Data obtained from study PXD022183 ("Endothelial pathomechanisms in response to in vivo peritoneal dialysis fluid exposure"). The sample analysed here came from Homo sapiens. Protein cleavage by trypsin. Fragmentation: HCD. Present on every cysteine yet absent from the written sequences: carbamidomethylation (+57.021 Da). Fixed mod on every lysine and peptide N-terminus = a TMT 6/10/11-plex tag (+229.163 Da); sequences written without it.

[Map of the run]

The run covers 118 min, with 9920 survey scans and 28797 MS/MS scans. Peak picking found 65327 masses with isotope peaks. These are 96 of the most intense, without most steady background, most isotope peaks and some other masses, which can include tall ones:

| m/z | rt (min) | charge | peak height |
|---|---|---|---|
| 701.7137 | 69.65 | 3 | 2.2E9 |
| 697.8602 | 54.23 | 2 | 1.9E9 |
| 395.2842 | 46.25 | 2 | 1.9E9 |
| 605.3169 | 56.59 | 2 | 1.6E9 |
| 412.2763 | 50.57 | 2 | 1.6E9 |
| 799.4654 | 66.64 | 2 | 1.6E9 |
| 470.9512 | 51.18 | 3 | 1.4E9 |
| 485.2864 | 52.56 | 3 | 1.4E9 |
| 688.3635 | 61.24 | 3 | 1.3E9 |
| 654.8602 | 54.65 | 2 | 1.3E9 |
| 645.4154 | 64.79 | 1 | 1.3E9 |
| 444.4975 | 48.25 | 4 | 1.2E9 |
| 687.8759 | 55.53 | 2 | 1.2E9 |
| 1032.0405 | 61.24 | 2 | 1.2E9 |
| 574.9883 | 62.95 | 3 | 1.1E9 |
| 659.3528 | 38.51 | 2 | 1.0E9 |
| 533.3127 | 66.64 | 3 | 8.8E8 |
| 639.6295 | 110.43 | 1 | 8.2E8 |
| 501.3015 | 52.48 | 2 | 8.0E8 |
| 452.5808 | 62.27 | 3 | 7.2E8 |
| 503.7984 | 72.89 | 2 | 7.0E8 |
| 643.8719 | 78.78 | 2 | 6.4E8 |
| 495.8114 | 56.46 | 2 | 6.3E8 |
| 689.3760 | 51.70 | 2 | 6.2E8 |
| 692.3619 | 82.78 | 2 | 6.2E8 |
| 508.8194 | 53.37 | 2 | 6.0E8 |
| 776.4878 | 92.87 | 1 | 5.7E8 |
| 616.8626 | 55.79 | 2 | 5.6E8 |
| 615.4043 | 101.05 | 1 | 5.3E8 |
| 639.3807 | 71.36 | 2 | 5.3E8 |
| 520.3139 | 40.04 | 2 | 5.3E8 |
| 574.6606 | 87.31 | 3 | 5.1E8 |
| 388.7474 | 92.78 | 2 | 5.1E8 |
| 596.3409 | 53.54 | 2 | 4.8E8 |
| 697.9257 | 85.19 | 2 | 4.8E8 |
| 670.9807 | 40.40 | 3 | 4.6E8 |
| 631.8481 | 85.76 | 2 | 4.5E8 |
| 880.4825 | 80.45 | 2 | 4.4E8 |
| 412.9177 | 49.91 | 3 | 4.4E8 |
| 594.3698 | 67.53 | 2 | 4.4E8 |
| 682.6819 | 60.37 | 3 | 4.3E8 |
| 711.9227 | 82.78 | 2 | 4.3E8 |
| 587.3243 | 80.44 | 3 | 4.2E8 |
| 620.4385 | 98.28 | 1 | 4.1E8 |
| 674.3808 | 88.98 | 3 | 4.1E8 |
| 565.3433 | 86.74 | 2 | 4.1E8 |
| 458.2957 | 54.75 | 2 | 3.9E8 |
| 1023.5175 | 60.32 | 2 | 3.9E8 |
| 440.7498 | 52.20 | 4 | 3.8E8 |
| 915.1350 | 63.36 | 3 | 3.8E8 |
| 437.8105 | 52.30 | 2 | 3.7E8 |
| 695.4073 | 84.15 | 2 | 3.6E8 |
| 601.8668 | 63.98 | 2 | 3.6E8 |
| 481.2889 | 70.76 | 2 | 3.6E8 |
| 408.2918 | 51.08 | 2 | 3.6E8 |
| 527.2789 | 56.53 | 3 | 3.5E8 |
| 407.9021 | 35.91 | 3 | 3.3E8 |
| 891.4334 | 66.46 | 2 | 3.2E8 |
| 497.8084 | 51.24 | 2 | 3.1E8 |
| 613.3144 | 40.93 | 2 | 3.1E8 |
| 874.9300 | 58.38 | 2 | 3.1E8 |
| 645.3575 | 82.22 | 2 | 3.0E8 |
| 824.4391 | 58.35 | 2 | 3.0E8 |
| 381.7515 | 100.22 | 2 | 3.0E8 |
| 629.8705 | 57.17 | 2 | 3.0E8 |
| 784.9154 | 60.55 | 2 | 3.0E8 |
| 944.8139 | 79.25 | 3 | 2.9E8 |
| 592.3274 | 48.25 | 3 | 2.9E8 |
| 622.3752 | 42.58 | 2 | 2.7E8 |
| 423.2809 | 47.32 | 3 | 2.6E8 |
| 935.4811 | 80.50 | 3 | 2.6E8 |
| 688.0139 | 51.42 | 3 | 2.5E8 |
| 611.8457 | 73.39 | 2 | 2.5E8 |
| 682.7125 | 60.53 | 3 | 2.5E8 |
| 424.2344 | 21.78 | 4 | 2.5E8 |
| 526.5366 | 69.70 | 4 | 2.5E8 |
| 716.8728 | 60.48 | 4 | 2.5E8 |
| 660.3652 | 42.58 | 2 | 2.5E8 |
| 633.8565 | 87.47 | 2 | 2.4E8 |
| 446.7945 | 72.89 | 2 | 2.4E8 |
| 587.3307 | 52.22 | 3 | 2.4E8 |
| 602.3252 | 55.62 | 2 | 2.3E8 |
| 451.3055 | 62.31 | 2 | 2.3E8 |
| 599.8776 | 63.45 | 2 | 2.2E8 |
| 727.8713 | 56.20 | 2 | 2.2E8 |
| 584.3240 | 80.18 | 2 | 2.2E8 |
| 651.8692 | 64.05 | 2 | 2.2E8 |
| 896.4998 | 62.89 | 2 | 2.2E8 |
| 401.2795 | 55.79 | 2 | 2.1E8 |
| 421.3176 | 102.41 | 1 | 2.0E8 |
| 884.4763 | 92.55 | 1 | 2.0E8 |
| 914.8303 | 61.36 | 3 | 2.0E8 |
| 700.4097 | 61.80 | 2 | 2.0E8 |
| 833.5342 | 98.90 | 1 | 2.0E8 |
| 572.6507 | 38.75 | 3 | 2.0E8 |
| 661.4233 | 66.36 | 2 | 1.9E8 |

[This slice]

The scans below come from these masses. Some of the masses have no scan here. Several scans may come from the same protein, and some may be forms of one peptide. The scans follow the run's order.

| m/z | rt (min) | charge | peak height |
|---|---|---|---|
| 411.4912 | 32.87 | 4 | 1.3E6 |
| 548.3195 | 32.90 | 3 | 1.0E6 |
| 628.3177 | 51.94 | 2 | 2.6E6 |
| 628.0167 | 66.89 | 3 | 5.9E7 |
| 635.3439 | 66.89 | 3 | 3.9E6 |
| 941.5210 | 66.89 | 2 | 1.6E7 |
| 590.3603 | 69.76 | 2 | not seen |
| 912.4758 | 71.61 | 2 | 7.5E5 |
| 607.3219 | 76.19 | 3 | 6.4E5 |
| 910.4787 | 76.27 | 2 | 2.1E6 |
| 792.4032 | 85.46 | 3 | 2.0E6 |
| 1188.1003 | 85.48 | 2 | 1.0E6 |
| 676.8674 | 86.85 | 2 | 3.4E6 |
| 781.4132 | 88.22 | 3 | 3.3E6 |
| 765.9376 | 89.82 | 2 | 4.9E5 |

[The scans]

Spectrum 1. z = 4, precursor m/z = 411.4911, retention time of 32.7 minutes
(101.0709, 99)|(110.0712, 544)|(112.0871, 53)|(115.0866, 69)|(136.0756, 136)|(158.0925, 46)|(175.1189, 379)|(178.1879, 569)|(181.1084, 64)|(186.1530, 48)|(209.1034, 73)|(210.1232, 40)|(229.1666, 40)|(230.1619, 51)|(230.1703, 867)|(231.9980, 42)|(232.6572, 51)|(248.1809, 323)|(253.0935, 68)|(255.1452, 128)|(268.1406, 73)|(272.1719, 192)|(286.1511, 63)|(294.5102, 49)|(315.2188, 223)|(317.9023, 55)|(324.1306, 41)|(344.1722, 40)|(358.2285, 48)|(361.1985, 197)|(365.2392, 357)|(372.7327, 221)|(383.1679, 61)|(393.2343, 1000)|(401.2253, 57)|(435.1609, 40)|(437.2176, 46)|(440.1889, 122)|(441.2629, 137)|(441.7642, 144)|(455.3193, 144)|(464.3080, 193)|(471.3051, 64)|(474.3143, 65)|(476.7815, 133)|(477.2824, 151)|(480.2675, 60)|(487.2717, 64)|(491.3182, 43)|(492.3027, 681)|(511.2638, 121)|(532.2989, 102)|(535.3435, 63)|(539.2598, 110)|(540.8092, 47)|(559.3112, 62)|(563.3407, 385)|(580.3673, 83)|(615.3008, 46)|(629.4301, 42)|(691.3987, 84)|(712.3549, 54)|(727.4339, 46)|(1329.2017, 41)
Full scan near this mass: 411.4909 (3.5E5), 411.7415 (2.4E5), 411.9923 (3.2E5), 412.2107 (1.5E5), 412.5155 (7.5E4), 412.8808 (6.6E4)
Best candidate: YVAQAHDKPR
Certainty: 99%
Also possible: none in contention
Source protein: Heat shock protein 75 kDa, mitochondrial (TRAP1, Q12931)
Peak labels: 101.0709 (Imm-Q), 110.0712 (Imm-H), 112.0871 (Imm-R-NH3), 136.0756 (Imm-Y), 158.0925 (y1-NH3), 175.1189 (y1), 181.1084 (int. AH-CO), 209.1034 (int. AH), 230.1703 (cleaved tag), 253.0935 (int. HD), 255.1452 (y2-NH3), 272.1719 (y2), 294.5102 (y5(3+)), 315.2188 (y3(2+)), 324.1306 (int. AHD), 365.2392 (a1), 372.7327 (y4(2+)), 393.2343 (b1), 441.2629 (y5(2+)), 441.7642 (y5(2+) iso1), 455.3193 (int. KP), 464.3080 (a2), 476.7815 (y6(2+)), 477.2824 (y6(2+) iso1), 492.3027 (b2), 532.2989 (y7-NH3(2+)), 535.3435 (a3), 540.8092 (y7(2+)), 563.3407 (b3), 629.4301 (y3), 691.3987 (b4), 727.4339 (y4-NH3)

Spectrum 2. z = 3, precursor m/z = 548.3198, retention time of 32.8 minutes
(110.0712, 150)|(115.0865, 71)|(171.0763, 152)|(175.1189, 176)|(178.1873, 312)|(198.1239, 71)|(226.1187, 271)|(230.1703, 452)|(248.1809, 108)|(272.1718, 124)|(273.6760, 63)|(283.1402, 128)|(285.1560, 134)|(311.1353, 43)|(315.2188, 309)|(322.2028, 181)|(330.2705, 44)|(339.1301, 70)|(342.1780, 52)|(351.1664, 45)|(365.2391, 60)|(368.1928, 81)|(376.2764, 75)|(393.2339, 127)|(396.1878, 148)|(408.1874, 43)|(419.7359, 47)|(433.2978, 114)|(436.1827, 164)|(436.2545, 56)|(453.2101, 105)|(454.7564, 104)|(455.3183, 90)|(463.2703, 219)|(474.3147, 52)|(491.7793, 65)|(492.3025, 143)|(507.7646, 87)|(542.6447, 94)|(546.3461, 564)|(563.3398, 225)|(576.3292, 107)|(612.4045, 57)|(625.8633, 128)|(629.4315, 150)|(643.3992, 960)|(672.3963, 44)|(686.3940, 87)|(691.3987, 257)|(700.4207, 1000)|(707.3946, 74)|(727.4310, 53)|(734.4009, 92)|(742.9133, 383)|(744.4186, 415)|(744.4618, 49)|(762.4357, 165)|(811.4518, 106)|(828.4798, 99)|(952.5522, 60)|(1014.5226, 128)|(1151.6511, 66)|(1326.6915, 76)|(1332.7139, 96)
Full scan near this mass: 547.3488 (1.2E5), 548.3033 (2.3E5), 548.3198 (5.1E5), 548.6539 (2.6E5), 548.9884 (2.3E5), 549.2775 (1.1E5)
The same neutral mass as scan 1, at another charge and at about the same time. Shared peaks include that scan's b1, b2, b3, b4, y1, y2, y3 and y3(2+).
Best candidate: YVAQAHDKPR
Certainty: 99%
Also possible: none in contention
Source protein: Heat shock protein 75 kDa, mitochondrial (TRAP1, Q12931)
Peak labels: 110.0712 (Imm-H), 175.1189 (y1), 230.1703 (cleaved tag), 272.1718 (y2), 315.2188 (y3(2+)), 365.2391 (a1), 393.2339 (b1), 492.3025 (b2), 507.7646 (b7(2+)), 542.6447 (p-NH3(3+)), 563.3398 (b3), 576.3292 (y8(2+)), 612.4045 (y3-NH3), 625.8633 (y9(2+)), 629.4315 (y3), 686.3940 (b8(2+)), 691.3987 (b4), 727.4310 (y4-NH3), 744.4186 (b5-H2O), 744.4618 (y4), 762.4357 (b5), 952.5522 (y6), 1014.5226 (b7), 1151.6511 (y8)

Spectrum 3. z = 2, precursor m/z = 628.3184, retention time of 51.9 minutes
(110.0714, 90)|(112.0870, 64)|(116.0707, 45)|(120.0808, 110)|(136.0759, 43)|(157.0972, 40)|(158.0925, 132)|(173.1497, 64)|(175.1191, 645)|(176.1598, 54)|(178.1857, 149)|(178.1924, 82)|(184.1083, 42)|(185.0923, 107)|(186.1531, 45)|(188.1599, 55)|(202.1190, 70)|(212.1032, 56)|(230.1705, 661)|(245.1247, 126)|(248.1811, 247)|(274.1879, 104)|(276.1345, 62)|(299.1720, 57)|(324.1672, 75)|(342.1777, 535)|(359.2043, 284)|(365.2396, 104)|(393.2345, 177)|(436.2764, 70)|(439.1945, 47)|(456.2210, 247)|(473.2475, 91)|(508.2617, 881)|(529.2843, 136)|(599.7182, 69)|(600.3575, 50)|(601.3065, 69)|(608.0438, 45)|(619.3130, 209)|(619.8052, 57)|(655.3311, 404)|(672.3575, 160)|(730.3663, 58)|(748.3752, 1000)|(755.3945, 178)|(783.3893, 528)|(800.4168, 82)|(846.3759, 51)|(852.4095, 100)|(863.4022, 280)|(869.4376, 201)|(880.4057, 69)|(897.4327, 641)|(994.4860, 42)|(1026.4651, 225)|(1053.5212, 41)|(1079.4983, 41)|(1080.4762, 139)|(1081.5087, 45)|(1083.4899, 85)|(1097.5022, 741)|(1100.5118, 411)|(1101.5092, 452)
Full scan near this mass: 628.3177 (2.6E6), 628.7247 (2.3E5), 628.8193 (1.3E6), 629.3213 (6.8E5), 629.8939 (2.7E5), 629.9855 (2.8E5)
Best candidate: YDFQNPSR
Certainty: 99%
Also possible: none in contention
Source protein: SWI/SNF complex subunit SMARCC2 (SMARCC2, Q8TAQ2)
Peak labels: 112.0870 (Imm-R-NH3), 120.0808 (Imm-F), 136.0759 (Imm-Y), 157.0972 (int. PS-CO), 158.0925 (y1-NH3), 175.1191 (y1), 184.1083 (int. NP-CO), 185.0923 (int. PS), 212.1032 (int. NP), 230.1705 (cleaved tag), 245.1247 (y2-NH3), 276.1345 (int. FQ), 342.1777 (y3-NH3), 359.2043 (y3), 365.2396 (a1), 393.2345 (b1), 456.2210 (y4-NH3), 473.2475 (y4), 508.2617 (b2), 601.3065 (y5), 619.3130 (p-H2O(2+)), 619.8052 (p-NH3(2+)), 655.3311 (b3), 730.3663 (y6-H2O), 748.3752 (y6), 755.3945 (a4), 783.3893 (b4), 846.3759 (y7-NH3), 863.4022 (y7), 869.4376 (a5), 880.4057 (b5-NH3), 897.4327 (b5), 994.4860 (b6), 1053.5212 (a7), 1081.5087 (b7)

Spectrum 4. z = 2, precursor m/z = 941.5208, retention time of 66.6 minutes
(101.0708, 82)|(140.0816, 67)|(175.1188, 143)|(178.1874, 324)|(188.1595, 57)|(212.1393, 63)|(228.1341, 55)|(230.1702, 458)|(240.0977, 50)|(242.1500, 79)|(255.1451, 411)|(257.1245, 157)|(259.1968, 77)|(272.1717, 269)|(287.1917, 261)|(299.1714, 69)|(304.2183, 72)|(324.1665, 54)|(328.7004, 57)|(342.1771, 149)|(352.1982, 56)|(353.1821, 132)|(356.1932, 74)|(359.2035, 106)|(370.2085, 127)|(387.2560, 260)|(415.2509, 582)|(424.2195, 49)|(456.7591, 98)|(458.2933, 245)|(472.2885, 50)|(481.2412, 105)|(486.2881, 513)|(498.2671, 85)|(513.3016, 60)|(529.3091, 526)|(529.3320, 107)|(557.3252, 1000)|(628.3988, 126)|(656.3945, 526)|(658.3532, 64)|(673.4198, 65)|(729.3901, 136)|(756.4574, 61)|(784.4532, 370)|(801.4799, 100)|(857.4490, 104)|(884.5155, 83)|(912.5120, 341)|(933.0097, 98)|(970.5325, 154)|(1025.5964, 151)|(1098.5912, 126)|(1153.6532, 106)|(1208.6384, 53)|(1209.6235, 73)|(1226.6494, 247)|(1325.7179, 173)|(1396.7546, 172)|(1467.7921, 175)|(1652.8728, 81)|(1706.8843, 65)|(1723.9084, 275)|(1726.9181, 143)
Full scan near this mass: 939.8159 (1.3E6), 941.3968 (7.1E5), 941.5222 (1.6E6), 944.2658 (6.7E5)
Best candidate: GQAAVQQLQAEGLSPR
Certainty: 99%
Also possible: none in contention
Source protein: Carbonyl reductase [NADPH] 1 (CBR1, P16152) (or a close relative)
Peak labels: 101.0708 (Imm-Q), 175.1188 (y1), 228.1341 (int. VQ), 230.1702 (cleaved tag), 242.1500 (int. QL), 255.1451 (y2-NH3), 257.1245 (int. QQ), 259.1968 (a1), 272.1717 (y2), 287.1917 (b1), 299.1714 (int. AVQ), 342.1771 (y3-NH3), 356.1932 (int. VQQ), 359.2035 (y3), 370.2085 (int. QQL), 387.2560 (a2), 415.2509 (b2), 458.2933 (a3), 472.2885 (y4), 486.2881 (b3), 498.2671 (int. QQLQ), 529.3091 (y5), 529.3320 (a4), 557.3252 (b4), 628.3988 (a5), 656.3945 (b5), 658.3532 (y6), 729.3901 (y7), 756.4574 (a6), 784.4532 (b6), 857.4490 (y8), 884.5155 (a7), 912.5120 (b7), 933.0097 (p-NH3(2+)), 970.5325 (y9), 1025.5964 (b8), 1098.5912 (y10), 1153.6532 (b9), 1208.6384 (y11-H2O), 1209.6235 (y11-NH3), 1226.6494 (y11), 1325.7179 (y12), 1396.7546 (y13), 1467.7921 (y14)

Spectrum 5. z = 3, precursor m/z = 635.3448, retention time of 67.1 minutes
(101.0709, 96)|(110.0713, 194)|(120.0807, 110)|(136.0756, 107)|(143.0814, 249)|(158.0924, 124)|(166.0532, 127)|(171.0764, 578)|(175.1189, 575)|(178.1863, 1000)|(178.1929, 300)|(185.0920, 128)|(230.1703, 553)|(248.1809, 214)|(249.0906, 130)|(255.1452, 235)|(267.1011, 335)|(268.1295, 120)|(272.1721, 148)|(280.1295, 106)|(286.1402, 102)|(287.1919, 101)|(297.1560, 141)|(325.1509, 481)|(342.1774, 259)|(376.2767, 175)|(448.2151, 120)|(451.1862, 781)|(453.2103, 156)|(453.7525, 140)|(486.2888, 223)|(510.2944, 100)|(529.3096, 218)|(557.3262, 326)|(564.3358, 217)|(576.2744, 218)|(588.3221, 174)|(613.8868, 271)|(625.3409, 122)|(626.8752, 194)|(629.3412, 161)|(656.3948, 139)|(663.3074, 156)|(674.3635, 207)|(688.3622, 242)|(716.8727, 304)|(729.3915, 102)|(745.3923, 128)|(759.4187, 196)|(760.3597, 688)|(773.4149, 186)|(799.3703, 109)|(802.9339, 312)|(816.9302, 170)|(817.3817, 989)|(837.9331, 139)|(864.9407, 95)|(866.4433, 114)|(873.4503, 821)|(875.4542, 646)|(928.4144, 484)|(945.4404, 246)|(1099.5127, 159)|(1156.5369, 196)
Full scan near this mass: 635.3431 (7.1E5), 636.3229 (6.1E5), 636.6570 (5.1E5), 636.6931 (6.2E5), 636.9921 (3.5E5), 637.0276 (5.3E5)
Compared with scan 4, the neutral mass is about 21.99 Da heavier. The peaks in common include scan 4's b1, b3, b4, b5, y1, y2 and y5.
Best candidate: GQAAVQQLQAEGLSPR + a sodium ion in place of a proton (+21.982 Da) (site open)
Certainty: 90%
Also possible: none in contention
Source protein: Carbonyl reductase [NADPH] 1 (CBR1, P16152) (or a close relative)
Peak labels: 101.0709 (Imm-Q), 158.0924 (y1-NH3), 175.1189 (y1), 230.1703 (cleaved tag), 255.1452 (y2-NH3), 272.1721 (y2), 287.1919 (b1), 342.1774 (y3-NH3), 486.2888 (b3), 529.3096 (y5), 557.3262 (b4), 629.3412 (p-H2O(3+)), 656.3948 (b5), 663.3074 (y6-NH3), 745.3923 (y14(2+))

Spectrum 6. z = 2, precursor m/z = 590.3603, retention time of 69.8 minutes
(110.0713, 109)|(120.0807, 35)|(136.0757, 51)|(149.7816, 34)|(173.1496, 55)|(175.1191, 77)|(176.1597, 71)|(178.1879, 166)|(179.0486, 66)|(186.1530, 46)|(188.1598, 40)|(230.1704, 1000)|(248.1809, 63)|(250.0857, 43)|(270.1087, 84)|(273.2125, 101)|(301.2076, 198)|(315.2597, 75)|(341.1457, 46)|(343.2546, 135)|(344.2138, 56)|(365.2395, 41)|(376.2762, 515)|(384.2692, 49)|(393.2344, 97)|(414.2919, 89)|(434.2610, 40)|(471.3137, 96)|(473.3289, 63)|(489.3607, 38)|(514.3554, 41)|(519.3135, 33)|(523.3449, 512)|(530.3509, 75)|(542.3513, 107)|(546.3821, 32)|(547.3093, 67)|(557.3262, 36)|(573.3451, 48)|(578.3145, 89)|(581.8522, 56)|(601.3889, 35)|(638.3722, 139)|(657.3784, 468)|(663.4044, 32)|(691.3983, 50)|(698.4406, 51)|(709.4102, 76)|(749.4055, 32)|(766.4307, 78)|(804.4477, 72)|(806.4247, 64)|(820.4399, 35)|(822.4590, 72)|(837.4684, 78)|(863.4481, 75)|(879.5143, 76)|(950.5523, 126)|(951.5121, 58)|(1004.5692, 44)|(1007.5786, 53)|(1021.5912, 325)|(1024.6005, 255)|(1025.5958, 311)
Best candidate: ALGADFK
Certainty: 70%
Also possible: ALGDAFK [5%]
Peak labels (best match): 120.0807 (Imm-F), 230.1704 (cleaved tag), 273.2125 (a1), 301.2076 (b1), 376.2762 (y1), 414.2919 (b2), 471.3137 (b3), 514.3554 (a4), 523.3449 (y2), 542.3513 (b4), 581.8522 (p-NH3(2+)), 638.3722 (y3), 657.3784 (b5), 691.3983 (y4-H2O), 709.4102 (y4), 749.4055 (y5-NH3), 766.4307 (y5), 804.4477 (b6), 879.5143 (y6)

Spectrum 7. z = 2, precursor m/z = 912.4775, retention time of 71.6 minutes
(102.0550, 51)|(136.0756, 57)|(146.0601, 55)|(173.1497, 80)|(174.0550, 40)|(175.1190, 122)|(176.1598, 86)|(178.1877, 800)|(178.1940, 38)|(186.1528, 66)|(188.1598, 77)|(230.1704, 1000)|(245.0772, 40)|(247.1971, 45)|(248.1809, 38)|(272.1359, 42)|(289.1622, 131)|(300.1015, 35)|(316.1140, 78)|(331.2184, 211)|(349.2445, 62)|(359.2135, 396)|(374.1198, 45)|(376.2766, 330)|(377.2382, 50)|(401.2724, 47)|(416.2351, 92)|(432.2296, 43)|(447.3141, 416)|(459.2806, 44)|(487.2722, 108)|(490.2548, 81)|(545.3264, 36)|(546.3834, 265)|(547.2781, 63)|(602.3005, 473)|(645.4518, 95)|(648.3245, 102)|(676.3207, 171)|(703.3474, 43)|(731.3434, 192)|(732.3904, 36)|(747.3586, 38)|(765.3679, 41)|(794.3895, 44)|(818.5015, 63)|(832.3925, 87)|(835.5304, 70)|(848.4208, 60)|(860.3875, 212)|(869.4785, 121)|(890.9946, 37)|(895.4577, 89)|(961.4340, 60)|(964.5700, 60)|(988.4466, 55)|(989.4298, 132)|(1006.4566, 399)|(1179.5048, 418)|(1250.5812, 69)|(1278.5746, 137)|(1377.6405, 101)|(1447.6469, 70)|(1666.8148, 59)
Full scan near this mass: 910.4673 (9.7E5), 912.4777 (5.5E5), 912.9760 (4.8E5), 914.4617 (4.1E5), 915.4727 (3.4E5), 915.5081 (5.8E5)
Best candidate: EGADEEEW(kyn)VVAK
Certainty: 90%
Also possible: none in contention
Source protein: EH domain-containing protein 4 (EHD4, Q9H223)
Peak labels: 102.0550 (Imm-E), 230.1704 (cleaved tag), 245.0772 (int. DE), 316.1140 (int. ADE), 331.2184 (a1), 359.2135 (b1), 374.1198 (int. DEE), 376.2766 (y1), 416.2351 (b2), 447.3141 (y2), 459.2806 (a3), 487.2722 (b3), 546.3834 (y3), 602.3005 (b4), 645.4518 (y4), 703.3474 (a5), 731.3434 (b5), 818.5015 (y5-NH3), 832.3925 (a6), 835.5304 (y5), 860.3875 (b6), 961.4340 (a7), 964.5700 (y6), 989.4298 (b7), 1179.5048 (b8), 1250.5812 (a9), 1278.5746 (b9), 1377.6405 (b10)

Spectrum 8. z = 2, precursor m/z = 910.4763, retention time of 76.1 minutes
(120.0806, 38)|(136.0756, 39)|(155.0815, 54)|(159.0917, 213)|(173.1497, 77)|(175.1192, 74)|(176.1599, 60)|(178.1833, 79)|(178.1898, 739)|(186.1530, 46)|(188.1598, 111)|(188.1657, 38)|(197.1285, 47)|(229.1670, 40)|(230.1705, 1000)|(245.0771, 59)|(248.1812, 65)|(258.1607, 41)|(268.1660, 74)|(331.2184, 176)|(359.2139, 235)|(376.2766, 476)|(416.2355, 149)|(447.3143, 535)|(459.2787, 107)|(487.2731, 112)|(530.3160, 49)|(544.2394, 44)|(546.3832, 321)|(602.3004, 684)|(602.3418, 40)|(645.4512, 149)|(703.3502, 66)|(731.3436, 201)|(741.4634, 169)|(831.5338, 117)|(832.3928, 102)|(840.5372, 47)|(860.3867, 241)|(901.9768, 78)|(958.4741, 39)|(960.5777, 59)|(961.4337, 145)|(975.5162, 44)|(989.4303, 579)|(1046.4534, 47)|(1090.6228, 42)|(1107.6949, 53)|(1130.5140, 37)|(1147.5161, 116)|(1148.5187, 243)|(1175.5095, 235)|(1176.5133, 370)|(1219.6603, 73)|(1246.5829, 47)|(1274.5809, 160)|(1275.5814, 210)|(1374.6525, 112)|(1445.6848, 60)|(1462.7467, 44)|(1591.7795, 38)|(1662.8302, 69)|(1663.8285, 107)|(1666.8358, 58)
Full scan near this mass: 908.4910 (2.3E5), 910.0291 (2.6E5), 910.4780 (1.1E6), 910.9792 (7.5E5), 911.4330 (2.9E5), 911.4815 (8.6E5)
Compared with scan 7, this peptide measures about 4.00 Da lighter. The peaks in common include that scan's b4, b5, b6, b7, y1, y2, y3 and y4. Moved by the same mass: that scan's b8 to 1175.5095, b9 to 1274.5809, y5 to 831.5338, y6 to 960.5777.
Best candidate: EGADEEEWVVAK
Certainty: 99%
Also possible: none in contention
Source protein: EH domain-containing protein 4 (EHD4, Q9H223)
Peak labels: 159.0917 (Imm-W), 230.1705 (cleaved tag), 245.0771 (int. DE), 331.2184 (a1), 359.2139 (b1), 376.2766 (y1), 416.2355 (b2), 447.3143 (y2), 459.2787 (a3), 487.2731 (b3), 544.2394 (int. EEWV), 546.3832 (y3), 602.3004 (b4), 645.4512 (y4), 703.3502 (a5), 731.3436 (b5), 831.5338 (y5), 832.3928 (a6), 860.3867 (b6), 960.5777 (y6), 961.4337 (a7), 989.4303 (b7), 1147.5161 (a8), 1175.5095 (b8), 1246.5829 (a9), 1274.5809 (b9), 1275.5814 (b9 iso1)

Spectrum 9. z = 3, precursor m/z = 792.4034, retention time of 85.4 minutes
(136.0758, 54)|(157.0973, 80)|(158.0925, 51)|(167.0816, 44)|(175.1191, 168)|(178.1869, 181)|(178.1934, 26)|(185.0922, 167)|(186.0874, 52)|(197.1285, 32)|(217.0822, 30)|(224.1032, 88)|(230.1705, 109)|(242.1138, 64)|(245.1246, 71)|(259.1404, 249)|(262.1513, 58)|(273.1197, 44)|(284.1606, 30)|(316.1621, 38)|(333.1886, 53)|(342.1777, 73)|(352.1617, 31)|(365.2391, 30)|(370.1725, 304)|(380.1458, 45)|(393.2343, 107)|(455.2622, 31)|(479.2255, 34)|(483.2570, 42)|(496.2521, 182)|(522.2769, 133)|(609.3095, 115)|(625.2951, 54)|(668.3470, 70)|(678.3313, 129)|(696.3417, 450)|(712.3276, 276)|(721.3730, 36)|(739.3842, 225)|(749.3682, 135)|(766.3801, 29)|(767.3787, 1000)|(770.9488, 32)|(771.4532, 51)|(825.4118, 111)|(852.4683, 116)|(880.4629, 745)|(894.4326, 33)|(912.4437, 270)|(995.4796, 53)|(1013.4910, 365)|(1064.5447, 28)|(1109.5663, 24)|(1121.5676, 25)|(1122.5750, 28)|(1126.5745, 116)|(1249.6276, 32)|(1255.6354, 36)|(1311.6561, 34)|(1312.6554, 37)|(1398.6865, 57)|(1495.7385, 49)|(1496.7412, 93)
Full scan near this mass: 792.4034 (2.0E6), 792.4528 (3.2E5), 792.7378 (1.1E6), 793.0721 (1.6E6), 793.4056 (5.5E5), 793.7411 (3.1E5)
Best candidate: YESSALPSGQLTSLSEYASR
Certainty: 99%
Also possible: none in contention
Source protein: Heat shock protein 75 kDa, mitochondrial (TRAP1, Q12931)
Peak labels: 136.0758 (Imm-Y), 157.0973 (int. PS-CO), 158.0925 (y1-NH3), 167.0816 (int. PS-H2O), 175.1191 (y1), 185.0922 (int. PS), 186.0874 (int. GQ), 217.0822 (int. ES), 224.1032 (int. PSG-H2O), 230.1705 (cleaved tag), 242.1138 (int. PSG), 245.1246 (y2-NH3), 262.1513 (y2), 273.1197 (int. SGQ), 316.1621 (y3-NH3), 333.1886 (y3), 365.2391 (a1), 370.1725 (int. PSGQ), 380.1458 (int. SEY), 393.2343 (b1), 479.2255 (y4-NH3), 483.2570 (int. PSGQL), 496.2521 (y4), 522.2769 (b2), 609.3095 (b3), 625.2951 (y5), 668.3470 (a4), 678.3313 (b4-H2O), 696.3417 (b4), 712.3276 (y6), 739.3842 (a5), 749.3682 (b5-H2O), 767.3787 (b5), 825.4118 (y7), 852.4683 (a6), 880.4629 (b6), 894.4326 (y8-H2O), 912.4437 (y8), 995.4796 (y9-H2O), 1013.4910 (y9), 1064.5447 (b8), 1121.5676 (b9), 1122.5750 (b9 iso1), 1126.5745 (y10), 1249.6276 (b10), 1311.6561 (y12), 1312.6554 (y12 iso1), 1398.6865 (y13), 1495.7385 (y14)

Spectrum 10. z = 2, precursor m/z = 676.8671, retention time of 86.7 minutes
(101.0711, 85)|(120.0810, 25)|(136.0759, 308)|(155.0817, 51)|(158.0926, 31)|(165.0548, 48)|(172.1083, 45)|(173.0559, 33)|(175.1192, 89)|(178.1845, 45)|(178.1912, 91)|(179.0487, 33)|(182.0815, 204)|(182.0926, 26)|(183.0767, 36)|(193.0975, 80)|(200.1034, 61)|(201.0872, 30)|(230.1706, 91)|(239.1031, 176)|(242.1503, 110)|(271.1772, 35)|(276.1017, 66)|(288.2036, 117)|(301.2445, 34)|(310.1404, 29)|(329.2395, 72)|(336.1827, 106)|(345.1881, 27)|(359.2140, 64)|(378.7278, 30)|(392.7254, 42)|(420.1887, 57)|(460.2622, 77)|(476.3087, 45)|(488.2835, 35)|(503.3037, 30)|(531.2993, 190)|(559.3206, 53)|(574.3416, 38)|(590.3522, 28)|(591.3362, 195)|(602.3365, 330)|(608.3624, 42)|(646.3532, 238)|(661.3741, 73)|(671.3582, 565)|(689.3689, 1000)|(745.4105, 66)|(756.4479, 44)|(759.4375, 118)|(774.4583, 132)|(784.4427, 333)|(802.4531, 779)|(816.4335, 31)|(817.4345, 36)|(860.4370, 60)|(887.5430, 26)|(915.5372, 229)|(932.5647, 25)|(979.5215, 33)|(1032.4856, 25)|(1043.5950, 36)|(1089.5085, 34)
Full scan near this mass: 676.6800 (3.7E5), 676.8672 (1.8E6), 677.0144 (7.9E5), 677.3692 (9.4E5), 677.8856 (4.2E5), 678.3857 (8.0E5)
Best candidate: ETAASLLQAGY
Certainty: 99%
Also possible: none in contention
Source protein: Prothrombin (F2, P00734)
Peak labels: 101.0711 (Imm-Q), 136.0759 (Imm-Y), 172.1083 (int. QA-CO), 182.0815 (y1), 200.1034 (int. QA), 230.1706 (cleaved tag), 239.1031 (y2), 242.1503 (int. LQ), 310.1404 (y3), 359.2140 (b1), 420.1887 (y4-H2O), 460.2622 (b2), 503.3037 (a3), 531.2993 (b3), 574.3416 (a4), 602.3365 (b4), 661.3741 (a5), 671.3582 (b5-H2O), 689.3689 (b5), 774.4583 (a6), 784.4427 (b6-H2O), 802.4531 (b6), 887.5430 (a7), 915.5372 (b7), 1043.5950 (b8)

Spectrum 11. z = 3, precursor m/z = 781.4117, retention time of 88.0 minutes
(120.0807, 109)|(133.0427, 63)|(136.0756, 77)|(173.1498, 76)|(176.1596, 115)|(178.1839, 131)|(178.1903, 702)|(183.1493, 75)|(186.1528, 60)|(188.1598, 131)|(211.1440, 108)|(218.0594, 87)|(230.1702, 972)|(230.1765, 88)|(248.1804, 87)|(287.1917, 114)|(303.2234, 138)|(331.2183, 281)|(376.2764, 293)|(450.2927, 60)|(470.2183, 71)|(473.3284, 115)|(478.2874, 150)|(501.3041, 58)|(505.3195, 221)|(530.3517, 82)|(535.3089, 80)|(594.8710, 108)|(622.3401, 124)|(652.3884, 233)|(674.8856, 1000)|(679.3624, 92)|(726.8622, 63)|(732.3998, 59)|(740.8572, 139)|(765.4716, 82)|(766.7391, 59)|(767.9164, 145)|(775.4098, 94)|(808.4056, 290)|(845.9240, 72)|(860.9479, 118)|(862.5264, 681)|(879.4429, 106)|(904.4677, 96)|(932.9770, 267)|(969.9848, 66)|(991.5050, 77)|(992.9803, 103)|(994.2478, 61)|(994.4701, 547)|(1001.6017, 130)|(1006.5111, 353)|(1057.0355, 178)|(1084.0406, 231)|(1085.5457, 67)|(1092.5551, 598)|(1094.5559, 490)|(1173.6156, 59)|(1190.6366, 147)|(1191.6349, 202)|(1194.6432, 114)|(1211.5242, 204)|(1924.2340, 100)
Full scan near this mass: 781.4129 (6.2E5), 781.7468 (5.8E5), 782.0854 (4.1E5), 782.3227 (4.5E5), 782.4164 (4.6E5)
Best candidate: TFGSGEADCGLRPLFEK
Certainty: 99%
Also possible: none in contention
Source protein: Prothrombin (F2, P00734)
Peak labels: 120.0807 (Imm-F), 133.0427 (Imm-C(cam)), 183.1493 (int. PL-CO), 211.1440 (int. PL), 218.0594 (int. CG), 230.1702 (cleaved tag), 303.2234 (a1), 331.2183 (b1), 376.2764 (y1), 450.2927 (a2), 478.2874 (b2), 501.3041 (y6-NH3(2+)), 505.3195 (y2), 535.3089 (b3), 594.8710 (y8(2+)), 622.3401 (b4), 652.3884 (y3), 674.8856 (y9(2+)), 679.3624 (b5), 732.3998 (y10(2+)), 740.8572 (b12(2+)), 765.4716 (y4), 767.9164 (y11(2+)), 775.4098 (p-H2O(3+)), 808.4056 (b6), 845.9240 (b14(2+)), 860.9479 (y13(2+)), 862.5264 (y5), 879.4429 (b7), 904.4677 (y14(2+)), 932.9770 (y15(2+)), 994.4701 (b8), 1001.6017 (y6-NH3), 1006.5111 (y16(2+)), 1211.5242 (b10)

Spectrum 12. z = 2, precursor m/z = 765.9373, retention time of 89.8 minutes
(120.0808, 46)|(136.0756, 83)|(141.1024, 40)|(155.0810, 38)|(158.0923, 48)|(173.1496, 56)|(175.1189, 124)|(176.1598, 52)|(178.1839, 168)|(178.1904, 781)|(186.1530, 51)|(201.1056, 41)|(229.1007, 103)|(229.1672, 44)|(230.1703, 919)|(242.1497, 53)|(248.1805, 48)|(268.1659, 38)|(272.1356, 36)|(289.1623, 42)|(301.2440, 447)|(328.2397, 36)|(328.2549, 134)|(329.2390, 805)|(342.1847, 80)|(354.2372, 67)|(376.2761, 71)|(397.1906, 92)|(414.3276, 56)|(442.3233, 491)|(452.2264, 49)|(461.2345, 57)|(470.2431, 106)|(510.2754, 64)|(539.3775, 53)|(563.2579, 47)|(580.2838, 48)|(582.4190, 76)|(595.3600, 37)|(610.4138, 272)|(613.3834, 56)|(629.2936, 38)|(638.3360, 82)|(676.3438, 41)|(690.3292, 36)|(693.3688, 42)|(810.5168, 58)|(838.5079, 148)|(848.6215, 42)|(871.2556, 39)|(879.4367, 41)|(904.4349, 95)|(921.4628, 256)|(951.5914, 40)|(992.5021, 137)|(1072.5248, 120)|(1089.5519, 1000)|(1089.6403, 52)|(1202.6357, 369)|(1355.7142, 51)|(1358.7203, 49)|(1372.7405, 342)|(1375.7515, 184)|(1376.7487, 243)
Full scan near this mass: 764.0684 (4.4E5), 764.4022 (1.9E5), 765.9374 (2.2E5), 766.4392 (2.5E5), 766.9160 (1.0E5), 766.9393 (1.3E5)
Best candidate: VLPAPMLQYGGR
Certainty: 99%
Also possible: none in contention
Source protein: Protein argonaute-3 (AGO3, Q9H9G7) (or a close relative)
Peak labels: 136.0756 (Imm-Y), 158.0923 (y1-NH3), 175.1189 (y1), 201.1056 (int. PM-CO), 229.1007 (int. PM), 230.1703 (cleaved tag), 242.1497 (int. LQ), 272.1356 (y3-NH3), 289.1623 (y3), 301.2440 (a1), 329.2390 (b1), 342.1847 (int. PML), 397.1906 (int. PAPM), 414.3276 (a2), 442.3233 (b2), 452.2264 (y4), 461.2345 (y8(2+)), 470.2431 (int. PMLQ), 510.2754 (int. PAPML), 539.3775 (b3), 563.2579 (y5-NH3), 580.2838 (y5), 582.4190 (a4), 610.4138 (b4), 638.3360 (int. PAPMLQ), 676.3438 (y6-NH3), 690.3292 (int. PMLQYG), 693.3688 (y6), 810.5168 (a6), 838.5079 (b6), 904.4349 (y8-NH3), 921.4628 (y8), 951.5914 (b7), 992.5021 (y9), 1072.5248 (y10-NH3), 1089.5519 (y10), 1202.6357 (y11)

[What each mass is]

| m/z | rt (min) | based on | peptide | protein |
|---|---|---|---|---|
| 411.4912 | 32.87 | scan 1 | YVAQAHDKPR | TRAP1 |
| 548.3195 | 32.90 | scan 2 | YVAQAHDKPR | TRAP1 |
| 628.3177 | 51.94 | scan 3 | YDFQNPSR | SMARCC2 |
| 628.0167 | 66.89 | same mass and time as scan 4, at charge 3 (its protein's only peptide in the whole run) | GQAAVQQLQAEGLSPR | CBR1 (or a close relative) (rests on one peptide) |
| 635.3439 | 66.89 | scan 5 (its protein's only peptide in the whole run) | GQAAVQQLQAEGLSPR plus a sodium ion in place of a proton (+21.982 Da), site not determined | CBR1 (or a close relative) (rests on one peptide) |
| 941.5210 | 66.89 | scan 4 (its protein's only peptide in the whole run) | GQAAVQQLQAEGLSPR | CBR1 (or a close relative) (rests on one peptide) |
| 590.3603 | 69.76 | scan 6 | ALGADFK (uncertain) | - |
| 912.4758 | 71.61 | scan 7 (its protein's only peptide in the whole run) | EGADEEEW(kyn)VVAK | EHD4 (rests on one peptide) |
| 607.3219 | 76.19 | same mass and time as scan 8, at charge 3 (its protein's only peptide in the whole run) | EGADEEEWVVAK | EHD4 (rests on one peptide) |
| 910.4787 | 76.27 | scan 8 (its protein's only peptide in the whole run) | EGADEEEWVVAK | EHD4 (rests on one peptide) |
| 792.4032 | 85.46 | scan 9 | YESSALPSGQLTSLSEYASR | TRAP1 |
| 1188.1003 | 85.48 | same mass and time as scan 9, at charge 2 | YESSALPSGQLTSLSEYASR | TRAP1 |
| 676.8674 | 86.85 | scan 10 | ETAASLLQAGY | F2 |
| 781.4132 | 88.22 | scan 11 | TFGSGEADCGLRPLFEK | F2 |
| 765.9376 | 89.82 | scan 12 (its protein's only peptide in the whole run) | VLPAPMLQYGGR | AGO3 (or a close relative) (rests on one peptide) |

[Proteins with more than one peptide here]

- Scans 1, 2 and 9: 2 peptides of Heat shock protein 75 kDa, mitochondrial (TRAP1, Q12931). These scans cover residues 317-326 and 470-489 of its 704 residues.
- Scans 10 and 11: 2 peptides of Prothrombin (F2, P00734). These scans cover residues 328-344 and 487-497 of its 622 residues.